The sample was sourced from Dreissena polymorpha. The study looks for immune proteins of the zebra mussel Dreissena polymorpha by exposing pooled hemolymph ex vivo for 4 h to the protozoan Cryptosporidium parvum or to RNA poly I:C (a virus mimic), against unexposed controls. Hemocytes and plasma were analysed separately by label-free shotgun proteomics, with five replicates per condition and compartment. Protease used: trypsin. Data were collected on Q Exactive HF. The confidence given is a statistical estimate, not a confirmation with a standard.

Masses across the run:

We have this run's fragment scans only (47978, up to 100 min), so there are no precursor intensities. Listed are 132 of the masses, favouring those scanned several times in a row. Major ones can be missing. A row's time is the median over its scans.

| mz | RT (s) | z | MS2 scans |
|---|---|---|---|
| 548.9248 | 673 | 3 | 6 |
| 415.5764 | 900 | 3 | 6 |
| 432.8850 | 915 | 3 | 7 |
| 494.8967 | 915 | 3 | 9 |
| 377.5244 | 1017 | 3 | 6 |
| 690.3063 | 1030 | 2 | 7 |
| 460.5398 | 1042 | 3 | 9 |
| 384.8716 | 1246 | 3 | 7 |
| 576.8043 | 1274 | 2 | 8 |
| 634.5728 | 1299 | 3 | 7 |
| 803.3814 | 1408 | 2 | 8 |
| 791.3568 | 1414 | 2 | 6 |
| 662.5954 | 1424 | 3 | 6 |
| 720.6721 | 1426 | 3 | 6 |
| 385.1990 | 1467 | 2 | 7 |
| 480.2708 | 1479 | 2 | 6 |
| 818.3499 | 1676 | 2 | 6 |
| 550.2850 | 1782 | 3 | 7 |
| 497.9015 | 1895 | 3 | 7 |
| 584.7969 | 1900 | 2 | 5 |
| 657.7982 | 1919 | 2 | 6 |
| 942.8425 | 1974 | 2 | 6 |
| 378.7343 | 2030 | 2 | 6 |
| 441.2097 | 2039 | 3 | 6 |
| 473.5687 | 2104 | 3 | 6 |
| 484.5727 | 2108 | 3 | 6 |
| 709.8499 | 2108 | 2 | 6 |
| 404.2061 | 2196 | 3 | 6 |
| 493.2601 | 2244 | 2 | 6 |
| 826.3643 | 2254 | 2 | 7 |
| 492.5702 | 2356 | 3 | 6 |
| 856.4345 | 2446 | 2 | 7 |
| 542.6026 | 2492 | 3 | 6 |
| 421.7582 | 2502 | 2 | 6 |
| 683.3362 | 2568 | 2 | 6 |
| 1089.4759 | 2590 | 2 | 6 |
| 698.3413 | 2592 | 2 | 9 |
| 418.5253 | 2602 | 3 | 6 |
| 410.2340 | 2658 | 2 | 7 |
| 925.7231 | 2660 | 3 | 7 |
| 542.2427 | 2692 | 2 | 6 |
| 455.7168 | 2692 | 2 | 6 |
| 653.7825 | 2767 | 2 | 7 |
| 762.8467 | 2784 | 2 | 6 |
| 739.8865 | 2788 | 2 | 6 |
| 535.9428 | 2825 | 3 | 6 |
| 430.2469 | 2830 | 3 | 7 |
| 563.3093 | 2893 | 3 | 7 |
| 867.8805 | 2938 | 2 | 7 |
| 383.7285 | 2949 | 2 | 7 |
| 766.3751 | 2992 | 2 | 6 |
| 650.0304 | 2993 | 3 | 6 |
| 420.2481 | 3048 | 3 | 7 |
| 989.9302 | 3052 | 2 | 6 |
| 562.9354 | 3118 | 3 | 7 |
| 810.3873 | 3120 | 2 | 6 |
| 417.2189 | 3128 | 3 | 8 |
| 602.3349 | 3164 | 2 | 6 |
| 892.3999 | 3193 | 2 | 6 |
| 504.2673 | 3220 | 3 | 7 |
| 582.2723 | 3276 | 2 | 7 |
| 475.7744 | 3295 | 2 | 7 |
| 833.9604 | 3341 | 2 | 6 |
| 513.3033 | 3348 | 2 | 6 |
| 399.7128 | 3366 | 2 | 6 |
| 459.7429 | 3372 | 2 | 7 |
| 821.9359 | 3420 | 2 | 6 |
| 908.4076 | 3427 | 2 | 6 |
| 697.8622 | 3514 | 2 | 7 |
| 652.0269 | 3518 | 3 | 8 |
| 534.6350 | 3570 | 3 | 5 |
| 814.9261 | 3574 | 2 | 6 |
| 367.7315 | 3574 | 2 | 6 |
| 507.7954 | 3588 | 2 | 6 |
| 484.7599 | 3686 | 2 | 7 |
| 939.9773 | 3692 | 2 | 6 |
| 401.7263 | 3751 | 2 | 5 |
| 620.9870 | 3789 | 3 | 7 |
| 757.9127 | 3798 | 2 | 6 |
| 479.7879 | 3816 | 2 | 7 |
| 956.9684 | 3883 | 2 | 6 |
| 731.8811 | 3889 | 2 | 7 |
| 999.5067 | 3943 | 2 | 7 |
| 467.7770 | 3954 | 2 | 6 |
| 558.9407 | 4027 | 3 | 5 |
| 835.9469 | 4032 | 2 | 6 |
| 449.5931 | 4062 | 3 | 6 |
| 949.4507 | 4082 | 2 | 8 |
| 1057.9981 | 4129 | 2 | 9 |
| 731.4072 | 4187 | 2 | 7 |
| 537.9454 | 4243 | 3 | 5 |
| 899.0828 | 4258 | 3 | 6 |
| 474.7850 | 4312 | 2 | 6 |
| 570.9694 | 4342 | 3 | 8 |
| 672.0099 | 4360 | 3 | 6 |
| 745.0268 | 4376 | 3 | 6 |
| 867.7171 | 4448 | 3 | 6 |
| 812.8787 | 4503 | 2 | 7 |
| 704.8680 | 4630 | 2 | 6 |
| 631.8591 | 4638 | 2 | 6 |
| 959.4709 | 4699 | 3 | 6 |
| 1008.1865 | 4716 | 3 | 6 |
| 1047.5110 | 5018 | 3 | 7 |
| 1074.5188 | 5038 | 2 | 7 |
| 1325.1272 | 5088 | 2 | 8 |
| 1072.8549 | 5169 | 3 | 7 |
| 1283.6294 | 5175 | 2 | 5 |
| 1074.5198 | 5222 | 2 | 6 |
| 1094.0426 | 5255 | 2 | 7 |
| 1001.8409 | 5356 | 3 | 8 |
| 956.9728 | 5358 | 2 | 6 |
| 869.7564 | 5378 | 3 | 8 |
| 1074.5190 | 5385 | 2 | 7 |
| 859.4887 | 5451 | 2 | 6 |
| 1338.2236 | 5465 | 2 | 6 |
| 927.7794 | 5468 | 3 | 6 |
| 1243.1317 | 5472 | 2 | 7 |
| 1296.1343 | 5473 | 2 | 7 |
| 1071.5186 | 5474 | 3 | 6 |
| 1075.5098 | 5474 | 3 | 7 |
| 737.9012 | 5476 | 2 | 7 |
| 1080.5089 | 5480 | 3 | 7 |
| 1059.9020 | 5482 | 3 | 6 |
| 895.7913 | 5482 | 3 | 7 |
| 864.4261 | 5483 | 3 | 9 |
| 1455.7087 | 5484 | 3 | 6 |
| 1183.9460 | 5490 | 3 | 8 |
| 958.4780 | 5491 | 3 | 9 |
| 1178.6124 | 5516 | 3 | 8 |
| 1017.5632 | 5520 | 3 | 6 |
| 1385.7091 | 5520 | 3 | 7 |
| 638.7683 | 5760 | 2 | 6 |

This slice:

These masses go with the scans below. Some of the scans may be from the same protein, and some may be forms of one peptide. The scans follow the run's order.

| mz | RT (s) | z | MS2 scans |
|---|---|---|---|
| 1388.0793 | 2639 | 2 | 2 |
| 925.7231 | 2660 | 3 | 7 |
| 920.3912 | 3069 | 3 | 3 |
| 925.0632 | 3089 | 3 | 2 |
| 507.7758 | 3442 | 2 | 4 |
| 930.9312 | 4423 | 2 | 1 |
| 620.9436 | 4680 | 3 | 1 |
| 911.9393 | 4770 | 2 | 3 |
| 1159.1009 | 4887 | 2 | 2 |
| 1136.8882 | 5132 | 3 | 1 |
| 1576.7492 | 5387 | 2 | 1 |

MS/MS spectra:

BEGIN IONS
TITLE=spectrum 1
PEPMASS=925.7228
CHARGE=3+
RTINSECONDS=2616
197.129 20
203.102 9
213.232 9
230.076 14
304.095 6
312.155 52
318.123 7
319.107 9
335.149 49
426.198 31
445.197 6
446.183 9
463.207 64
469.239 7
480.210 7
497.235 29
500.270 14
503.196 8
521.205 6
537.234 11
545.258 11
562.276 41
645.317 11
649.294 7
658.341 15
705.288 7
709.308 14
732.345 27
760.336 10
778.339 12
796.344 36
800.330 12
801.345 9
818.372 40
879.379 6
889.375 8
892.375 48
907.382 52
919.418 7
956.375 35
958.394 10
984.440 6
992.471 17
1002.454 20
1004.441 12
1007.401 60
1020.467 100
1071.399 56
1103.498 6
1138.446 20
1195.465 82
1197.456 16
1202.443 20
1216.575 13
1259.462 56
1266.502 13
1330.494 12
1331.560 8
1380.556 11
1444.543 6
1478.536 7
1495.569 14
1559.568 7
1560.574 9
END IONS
Peptide call: TTC[+57.0215]GTKEEIPVDNAGMDC[+57.0215]SM[+15.9949]VQC[+57.0215]R
P(correct): 99%
Other candidates: none
Assignments: 335.15 y2, 463.21 y3, 562.28 y4, 709.31 y5, 796.34 y6, 956.38 y7, 1071.40 y8, 1202.44 y9, 1259.46 y10, 1330.49 y11, 1444.54 y12, 1559.57 y13, 203.10 b2, 521.21 b5, 649.29 b6, 778.34 b7, 907.38 b8, 1020.47 b9, 1216.58 b11, 318.12 y2-NH3, 445.20 y3-H2O, 446.18 y3-NH3, 645.32 y5-CH4SO, 732.35 y6-CH4SO, 892.38 y7-CH4SO, 1007.40 y8-CH4SO, 1138.45 y9-CH4SO, 1195.47 y10-CH4SO, 1266.50 y11-CH4SO, 1495.57 y13-CH4SO, 503.20 b5-H2O, 760.34 b7-H2O, 889.38 b8-H2O, 1002.45 b9-H2O, 992.47 a9, 197.13 int. PV, 230.08 int. DN, 304.10 int. GMD, 312.16 int. PVD, 319.11 int. TC[+57.0215]G, 426.20 int. PVDN, 497.24 int. PVDNA, 500.27 int. KEEI, 1560.57 y13 isotope

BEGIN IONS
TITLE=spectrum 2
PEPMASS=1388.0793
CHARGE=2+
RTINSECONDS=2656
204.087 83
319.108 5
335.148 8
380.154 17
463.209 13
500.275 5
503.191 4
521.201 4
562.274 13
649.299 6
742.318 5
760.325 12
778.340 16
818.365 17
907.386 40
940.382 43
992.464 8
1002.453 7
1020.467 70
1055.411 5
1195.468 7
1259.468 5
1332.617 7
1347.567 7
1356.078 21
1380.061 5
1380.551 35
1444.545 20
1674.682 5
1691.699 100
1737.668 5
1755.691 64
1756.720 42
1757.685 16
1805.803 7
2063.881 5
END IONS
The same neutral mass as scan 1, in a different charge state. A modification may sit on another residue here, which would move the fragments between the two sites. Shared peaks include that scan's b7, b8, b9, y2, y3, y4, y10 and y12.
Peptide call: TTC[+57.0215]GTKEEIPVDNAGM[+15.9949]DC[+57.0215]SMVQC[+57.0215]R
P(correct): 99%
Other candidates: none
Assignments: 335.15 y2, 463.21 y3, 562.27 y4, 940.38 y7, 1055.41 y8, 1259.47 y10, 1444.55 y12, 1755.69 y15, 521.20 b5, 649.30 b6, 778.34 b7, 907.39 b8, 1020.47 b9, 1195.47 y10-CH4SO, 1380.55 y12-CH4SO, 1691.70 y15-CH4SO, 1737.67 y15-H2O, 503.19 b5-H2O, 760.33 b7-H2O, 1002.45 b9-H2O, 1356.08 p-CH4SO^2, 319.11 int. TC[+57.0215]G, 500.28 int. KEEI

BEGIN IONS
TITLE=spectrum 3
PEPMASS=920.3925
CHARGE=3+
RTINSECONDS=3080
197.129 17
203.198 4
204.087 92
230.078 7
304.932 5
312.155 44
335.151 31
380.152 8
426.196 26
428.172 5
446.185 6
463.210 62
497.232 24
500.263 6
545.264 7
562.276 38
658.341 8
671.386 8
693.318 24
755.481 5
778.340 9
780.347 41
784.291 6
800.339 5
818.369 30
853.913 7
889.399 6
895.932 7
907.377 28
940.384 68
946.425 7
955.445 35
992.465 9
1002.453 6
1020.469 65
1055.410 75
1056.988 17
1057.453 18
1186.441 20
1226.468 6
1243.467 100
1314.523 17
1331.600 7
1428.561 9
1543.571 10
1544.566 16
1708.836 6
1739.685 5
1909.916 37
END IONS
Compared with scan 2, this peptide measures about 15.99 Da lighter. Shared peaks include that scan's b7, b8, b9, y2, y3, y4, y7 and y8. Moved by the same mass: that scan's y10 to 1243.47, y12 to 1428.56, y15 to 1739.69.
Peptide call: TTC[+57.0215]GTKEEIPVDNAGMDC[+57.0215]SMVQC[+57.0215]R
P(correct): 99%
Other candidates: none
Assignments: 335.15 y2, 463.21 y3, 562.28 y4, 693.32 y5, 780.35 y6, 940.38 y7, 1055.41 y8, 1186.44 y9, 1243.47 y10, 1314.52 y11, 1428.56 y12, 1543.57 y13, 1739.69 y15, 778.34 b7, 907.38 b8, 1020.47 b9, 1331.60 b12, 446.19 y3-NH3, 1002.45 b9-H2O, 197.13 int. PV, 230.08 int. DN, 312.16 int. PVD, 426.20 int. PVDN, 497.23 int. PVDNA, 1544.57 y13 isotope

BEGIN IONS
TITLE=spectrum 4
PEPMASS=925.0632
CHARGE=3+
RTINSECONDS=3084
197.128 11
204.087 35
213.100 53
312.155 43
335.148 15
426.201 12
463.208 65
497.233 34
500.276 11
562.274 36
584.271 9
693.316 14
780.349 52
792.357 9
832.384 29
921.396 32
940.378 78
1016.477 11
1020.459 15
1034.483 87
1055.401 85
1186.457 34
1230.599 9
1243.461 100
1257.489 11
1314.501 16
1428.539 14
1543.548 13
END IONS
Peptide call: TTC[+57.0215]GTKE[+14.0157]EIPVDNAGMDC[+57.0215]SMVQC[+57.0215]R
P(correct): 45%
Other candidates: TTC[+57.0215]GTK[+14.0157]EEIPVDNAGMDC[+57.0215]SMVQC[+57.0215]R, probability 30%; TTC[+57.0215]GTKEE[+14.0157]IPVDNAGMDC[+57.0215]SMVQC[+57.0215]R, probability 10%; anything else, probability 15%
Assignments under the best match: 335.15 y2, 463.21 y3, 562.27 y4, 693.32 y5, 780.35 y6, 940.38 y7, 1055.40 y8, 1186.46 y9, 1243.46 y10, 1314.50 y11, 1428.54 y12, 1543.55 y13, 792.36 b7, 921.40 b8, 1034.48 b9, 1230.60 b11, 1016.48 b9-H2O, 197.13 int. PV, 312.16 int. PVD, 497.23 int. PVDNA

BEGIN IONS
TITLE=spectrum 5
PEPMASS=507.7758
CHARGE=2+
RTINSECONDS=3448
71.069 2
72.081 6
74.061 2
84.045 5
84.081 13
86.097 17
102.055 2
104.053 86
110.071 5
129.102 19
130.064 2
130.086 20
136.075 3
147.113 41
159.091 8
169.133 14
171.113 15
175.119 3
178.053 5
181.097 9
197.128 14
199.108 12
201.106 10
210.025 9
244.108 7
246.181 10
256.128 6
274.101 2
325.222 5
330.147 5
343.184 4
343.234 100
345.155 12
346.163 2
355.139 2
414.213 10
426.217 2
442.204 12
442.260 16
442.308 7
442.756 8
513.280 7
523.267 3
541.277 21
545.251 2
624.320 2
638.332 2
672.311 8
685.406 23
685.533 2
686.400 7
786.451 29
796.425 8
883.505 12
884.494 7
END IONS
Peptide call: MPTGWVPVK
P(correct): 99%
Other candidates: none
Assignments: 147.11 y1, 246.18 y2, 343.23 y3, 442.31 y4, 685.41 y6, 786.45 y7, 883.51 y8, 442.26 y8^2, 330.15 b3, 672.31 b6, 129.10 y1-H2O, 130.09 y1-NH3, 325.22 y3-H2O, 201.11 a2, 169.13 int. VP-CO, 171.11 int. PT-CO, 181.10 int. PT-H2O, 197.13 int. VP, 199.11 int. PT, 244.11 int. GW, 256.13 int. PTG, 345.16 int. TGW, 541.28 int. PTGWV, 638.33 int. PTGWVP, 72.08 immonium V, 74.06 immonium T, 84.08 immonium K-NH3, 104.05 immonium M, 159.09 immonium W

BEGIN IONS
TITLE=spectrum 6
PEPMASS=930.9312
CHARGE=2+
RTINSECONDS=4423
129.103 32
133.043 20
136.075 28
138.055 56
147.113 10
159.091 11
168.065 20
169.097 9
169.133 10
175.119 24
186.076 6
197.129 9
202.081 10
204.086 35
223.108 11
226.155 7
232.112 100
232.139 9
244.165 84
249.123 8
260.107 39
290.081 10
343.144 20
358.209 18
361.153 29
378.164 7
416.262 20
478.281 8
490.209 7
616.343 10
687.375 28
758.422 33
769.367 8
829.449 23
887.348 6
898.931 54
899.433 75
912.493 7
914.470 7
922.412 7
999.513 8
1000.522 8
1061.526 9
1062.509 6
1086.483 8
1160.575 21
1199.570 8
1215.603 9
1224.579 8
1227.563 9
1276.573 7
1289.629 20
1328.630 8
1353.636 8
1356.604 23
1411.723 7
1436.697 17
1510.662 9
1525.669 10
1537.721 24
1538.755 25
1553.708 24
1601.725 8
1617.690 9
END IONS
Peptide call: C[+57.0215]VTFEVEQVIEM[+15.9949]NPK + a sodium ion in place of a proton (+21.982 Da) (site open)
P(correct): 90%
Other candidates: none
Assignments: 147.11 y1, 244.17 y2, 358.21 y3, 1224.58 y10, 1353.64 y11, 1601.73 y13, 260.11 b2, 361.15 b3, 887.35 b7, 1227.56 b10, 1356.60 b11, 1617.69 b13, 129.10 y1-H2O, 226.16 y2-H2O, 1061.53 y9-CH4SO, 1289.63 y11-CH4SO, 1436.70 y12-CH4SO, 343.14 b3-H2O, 490.21 b4-H2O, 133.04 a1, 232.11 a2, 1199.57 a10, 898.93 p-CH4SO^2, 922.41 p-NH3^2, 378.16 int. TFE, 899.43 p-CH4SO^2 isotope

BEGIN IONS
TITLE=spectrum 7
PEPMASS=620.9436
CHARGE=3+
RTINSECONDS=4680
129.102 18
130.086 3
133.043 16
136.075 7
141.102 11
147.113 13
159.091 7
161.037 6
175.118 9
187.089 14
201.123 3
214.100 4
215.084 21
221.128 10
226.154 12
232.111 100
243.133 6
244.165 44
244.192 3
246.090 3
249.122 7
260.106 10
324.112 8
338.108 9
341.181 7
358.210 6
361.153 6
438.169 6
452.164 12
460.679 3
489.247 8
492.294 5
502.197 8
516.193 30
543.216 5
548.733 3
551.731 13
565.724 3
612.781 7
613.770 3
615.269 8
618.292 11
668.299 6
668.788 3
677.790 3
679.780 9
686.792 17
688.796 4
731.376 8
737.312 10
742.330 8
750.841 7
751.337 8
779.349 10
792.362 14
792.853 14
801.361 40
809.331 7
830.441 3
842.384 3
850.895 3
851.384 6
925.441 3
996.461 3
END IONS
The same neutral mass as scan 6, in a different charge state, but 4 min later. A modification may sit on another residue here, which would move the fragments between the two sites. Shared peaks include scan 6's b2, b3, y1, y2 and y3.
Peptide call: C[+57.0215]VTFEVEQVIEMNPK with a calcium ion in place of two protons (+37.947 Da); the site is not settled
P(correct): 90%
Other candidates: none
Assignments: 147.11 y1, 244.17 y2, 358.21 y3, 489.25 y4, 618.29 y5, 731.38 y6, 830.44 y7, 612.78 y10^2, 750.84 y12^2, 801.36 y13^2, 850.90 y14^2, 260.11 b2, 361.15 b3, 129.10 y1-H2O, 130.09 y1-NH3, 226.15 y2-H2O, 341.18 y3-NH3, 668.30 y11-H2O^2, 668.79 y11-NH3^2, 742.33 y12-NH3^2, 792.36 y13-H2O^2, 792.85 y13-NH3^2, 842.38 y14-NH3^2, 133.04 a1, 232.11 a2, 615.27 p-NH3^3, 201.12 int. VT, 221.13 int. TF-CO, 243.13 int. IE, 246.09 int. MN, 249.12 int. TF, 751.34 y12^2 isotope

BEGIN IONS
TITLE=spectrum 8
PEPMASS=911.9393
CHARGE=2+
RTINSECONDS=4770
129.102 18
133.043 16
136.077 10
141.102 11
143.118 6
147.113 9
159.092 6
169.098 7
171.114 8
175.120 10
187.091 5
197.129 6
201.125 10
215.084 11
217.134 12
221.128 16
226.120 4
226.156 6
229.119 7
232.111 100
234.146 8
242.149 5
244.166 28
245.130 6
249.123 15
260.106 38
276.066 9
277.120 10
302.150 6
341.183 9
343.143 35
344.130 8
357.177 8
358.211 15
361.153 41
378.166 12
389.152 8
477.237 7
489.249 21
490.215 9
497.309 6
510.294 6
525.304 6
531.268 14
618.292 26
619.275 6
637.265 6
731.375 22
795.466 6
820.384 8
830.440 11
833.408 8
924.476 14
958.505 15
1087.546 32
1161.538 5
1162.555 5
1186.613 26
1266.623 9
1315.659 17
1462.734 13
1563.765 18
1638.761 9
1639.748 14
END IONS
Against scan 7, this peptide measures about 37.94 Da lighter. Shared peaks include that scan's b3, y1, y2, y3, y4, y5, y6 and y7.
Peptide call: C[+57.0215]VTFEVEQVIEMNPK
P(correct): 99%
Other candidates: none
Assignments: 147.11 y1, 244.17 y2, 358.21 y3, 489.25 y4, 618.29 y5, 731.38 y6, 830.44 y7, 958.51 y8, 1087.55 y9, 1186.61 y10, 1315.66 y11, 1462.73 y12, 1563.77 y13, 260.11 b2, 361.15 b3, 637.27 b5, 129.10 y1-H2O, 226.16 y2-H2O, 341.18 y3-NH3, 343.14 b3-H2O, 490.22 b4-H2O, 133.04 a1, 232.11 a2, 201.13 int. VT, 221.13 int. TF-CO, 229.12 int. EV, 249.12 int. TF, 277.12 int. FE, 357.18 int. VEQ, 378.17 int. TFE, 477.24 int. VTFE

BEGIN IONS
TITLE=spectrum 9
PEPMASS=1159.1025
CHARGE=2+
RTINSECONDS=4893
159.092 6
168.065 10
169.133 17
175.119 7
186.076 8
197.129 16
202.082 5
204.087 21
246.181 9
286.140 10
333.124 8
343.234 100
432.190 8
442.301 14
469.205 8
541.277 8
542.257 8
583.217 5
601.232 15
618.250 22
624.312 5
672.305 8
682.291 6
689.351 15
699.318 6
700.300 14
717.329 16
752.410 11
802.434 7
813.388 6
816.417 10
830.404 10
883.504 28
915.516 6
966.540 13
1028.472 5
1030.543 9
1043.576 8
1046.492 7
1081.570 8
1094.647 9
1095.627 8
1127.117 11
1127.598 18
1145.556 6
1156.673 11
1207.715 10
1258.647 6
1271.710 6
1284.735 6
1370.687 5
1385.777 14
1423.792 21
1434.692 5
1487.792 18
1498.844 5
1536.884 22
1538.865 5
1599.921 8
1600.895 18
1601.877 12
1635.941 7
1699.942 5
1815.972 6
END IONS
Relative to scan 5, the neutral mass is about 1302.65 Da heavier. Recurring here: that scan's y2, y3, y4 and y8.
Peptide call: DGISNMVISEIKM[+15.9949]PTGWVPVK
P(correct): 99%
Other candidates: none
Assignments: 246.18 y2, 343.23 y3, 442.30 y4, 883.50 y8, 1030.54 y9, 1271.71 y11, 1487.79 y13, 1600.90 y14, 1699.94 y15, 286.14 b3, 618.25 b6, 717.33 b7, 830.40 b8, 1046.49 b10, 1434.69 b13, 966.54 y9-CH4SO, 1207.72 y11-CH4SO, 1423.79 y13-CH4SO, 1536.88 y14-CH4SO, 1635.94 y15-CH4SO, 469.21 b5-H2O, 601.23 b6-NH3, 699.32 b7-H2O, 700.30 b7-NH3, 813.39 b8-NH3, 1028.47 b10-H2O, 169.13 int. VP-CO, 197.13 int. VP, 202.08 int. SN, 333.12 int. SNM, 432.19 int. SNMV, 541.28 int. PTGWV, 159.09 immonium W

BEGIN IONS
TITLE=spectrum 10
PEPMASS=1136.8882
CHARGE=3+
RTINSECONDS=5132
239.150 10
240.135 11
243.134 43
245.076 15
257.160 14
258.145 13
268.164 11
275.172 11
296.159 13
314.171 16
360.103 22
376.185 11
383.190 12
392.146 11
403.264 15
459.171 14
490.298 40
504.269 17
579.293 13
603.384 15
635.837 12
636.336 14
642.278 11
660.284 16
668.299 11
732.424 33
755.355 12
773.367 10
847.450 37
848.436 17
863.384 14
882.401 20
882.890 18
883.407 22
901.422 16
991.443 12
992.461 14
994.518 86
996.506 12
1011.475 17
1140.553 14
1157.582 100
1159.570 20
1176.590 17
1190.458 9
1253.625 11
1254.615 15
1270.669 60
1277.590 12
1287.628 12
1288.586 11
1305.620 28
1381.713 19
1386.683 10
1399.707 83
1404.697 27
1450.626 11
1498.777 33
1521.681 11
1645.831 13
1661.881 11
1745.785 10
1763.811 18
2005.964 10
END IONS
Peptide call: ELASSGDIQKFEVDEDFVELYFDELSKQK
P(correct): 99%
Other candidates: none
Assignments: 275.17 y2, 403.26 y3, 490.30 y4, 603.38 y5, 732.42 y6, 847.45 y7, 994.52 y8, 1157.58 y9, 579.29 y9^2, 1270.67 y10, 635.84 y10^2, 1399.71 y11, 1498.78 y12, 1645.83 y13, 1254.62 y20^2, 243.13 b2, 314.17 b3, 660.28 b7, 773.37 b8, 901.42 b9, 1176.59 b11, 1305.62 b12, 1404.70 b13, 1763.81 b16, 882.40 b16^2, 257.16 y2-H2O, 258.15 y2-NH3, 1140.55 y9-NH3, 1381.71 y11-H2O, 296.16 b3-H2O, 383.19 b4-H2O, 642.28 b7-H2O, 755.36 b8-H2O, 883.41 b9-H2O, 1159.57 b11-NH3, 1287.63 b12-H2O, 1386.68 b13-H2O, 1745.79 b16-H2O, 245.08 int. DE, 360.10 int. DED, 376.19 int. FEV, 392.15 int. EDF, 459.17 int. VDED, 636.34 y10^2 isotope

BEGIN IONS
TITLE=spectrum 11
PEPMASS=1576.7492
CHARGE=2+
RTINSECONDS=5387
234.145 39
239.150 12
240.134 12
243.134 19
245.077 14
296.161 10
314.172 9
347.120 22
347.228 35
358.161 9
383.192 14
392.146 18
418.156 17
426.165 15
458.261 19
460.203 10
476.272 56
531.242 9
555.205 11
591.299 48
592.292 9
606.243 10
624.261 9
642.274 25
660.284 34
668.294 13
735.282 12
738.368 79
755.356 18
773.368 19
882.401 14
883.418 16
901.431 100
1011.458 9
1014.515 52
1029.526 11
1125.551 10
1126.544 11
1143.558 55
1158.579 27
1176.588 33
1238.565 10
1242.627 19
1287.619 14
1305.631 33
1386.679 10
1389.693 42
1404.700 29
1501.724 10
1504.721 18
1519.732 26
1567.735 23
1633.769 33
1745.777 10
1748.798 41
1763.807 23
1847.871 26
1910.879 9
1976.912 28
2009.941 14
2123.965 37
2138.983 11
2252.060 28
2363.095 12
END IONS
Relative to scan 10, the neutral mass is about 256.16 Da lighter. The peaks in common include scan 10's b7, b8, b9, b11, b12, b13, b16 and b16^2. Shifted by that mass: scan 10's y4 to 234.15 (y2 here), y5 to 347.23 (y3 here), y6 to 476.27 (y4 here), y7 to 591.30 (y5 here), y8 to 738.37 (y6 here).
Peptide call: ELASSGDIQKFEVDEDFVELYFDELSK
P(correct): 99%
Other candidates: none
Assignments: 234.15 y2, 347.23 y3, 476.27 y4, 591.30 y5, 738.37 y6, 1014.52 y8, 1143.56 y9, 1242.63 y10, 1389.69 y11, 1504.72 y12, 1633.77 y13, 1748.80 y14, 1847.87 y15, 1976.91 y16, 2123.97 y17, 243.13 b2, 314.17 b3, 660.28 b7, 773.37 b8, 901.43 b9, 1029.53 b10, 1176.59 b11, 1305.63 b12, 1404.70 b13, 1519.73 b14, 1763.81 b16, 882.40 b16^2, 1910.88 b17, 2009.94 b18, 2138.98 b19, 2252.06 b20, 1126.54 b20^2, 458.26 y4-H2O, 1125.55 y9-H2O, 2363.10 y19-NH3, 296.16 b3-H2O, 383.19 b4-H2O, 642.27 b7-H2O, 755.36 b8-H2O, 883.42 b9-H2O, 1158.58 b11-H2O, 1287.62 b12-H2O, 1386.68 b13-H2O, 1501.72 b14-H2O, 1745.78 b16-H2O, 1567.74 p-H2O^2, 245.08 int. DE, 347.12 int. SSGD, 358.16 int. DEL, 392.15 int. EDF, 426.17 int. YFD, 555.21 int. YFDE

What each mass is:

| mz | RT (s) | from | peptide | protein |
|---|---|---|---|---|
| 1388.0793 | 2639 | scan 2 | TTC[+57.0215]GTKEEIPVDNAGM[+15.9949]DC[+57.0215]SMVQC[+57.0215]R | Alpha-2-macroglobulin (A0A9D4K7I7) |
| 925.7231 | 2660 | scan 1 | TTC[+57.0215]GTKEEIPVDNAGMDC[+57.0215]SM[+15.9949]VQC[+57.0215]R | Alpha-2-macroglobulin (A0A9D4K7I7) |
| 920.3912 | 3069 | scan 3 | TTC[+57.0215]GTKEEIPVDNAGMDC[+57.0215]SMVQC[+57.0215]R | Alpha-2-macroglobulin (A0A9D4K7I7) |
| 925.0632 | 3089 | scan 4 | TTC[+57.0215]GTKE[+14.0157]EIPVDNAGMDC[+57.0215]SMVQC[+57.0215]R (site uncertain) | Alpha-2-macroglobulin (A0A9D4K7I7) |
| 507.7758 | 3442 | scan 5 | MPTGWVPVK | Alpha-2-macroglobulin (A0A9D4K7I7) |
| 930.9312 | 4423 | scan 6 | C[+57.0215]VTFEVEQVIEM[+15.9949]NPK plus a sodium ion in place of a proton (+21.982 Da), site not determined | Alpha-2-macroglobulin (A0A9D4K7I7) |
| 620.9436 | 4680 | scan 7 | C[+57.0215]VTFEVEQVIEMNPK plus a calcium ion in place of two protons (+37.947 Da), site not determined | Alpha-2-macroglobulin (A0A9D4K7I7) |
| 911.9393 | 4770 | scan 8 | C[+57.0215]VTFEVEQVIEMNPK | Alpha-2-macroglobulin (A0A9D4K7I7) |
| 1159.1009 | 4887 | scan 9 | DGISNMVISEIKM[+15.9949]PTGWVPVK | Alpha-2-macroglobulin (A0A9D4K7I7) |
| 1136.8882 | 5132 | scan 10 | ELASSGDIQKFEVDEDFVELYFDELSKQK | Alpha-2-macroglobulin (A0A9D4K7I7) |
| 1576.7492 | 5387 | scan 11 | ELASSGDIQKFEVDEDFVELYFDELSK | Alpha-2-macroglobulin (A0A9D4K7I7) |

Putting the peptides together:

- Scans 1, 2, 3, 4, 5, 6, 7, 8, 9, 10 and 11: 6 peptides of Alpha-2-macroglobulin (DPMN_107739, A0A9D4K7I7). These scans cover residues 1509-1529, 1534-1562, 1564-1578 and 1602-1625 of its 1786 residues.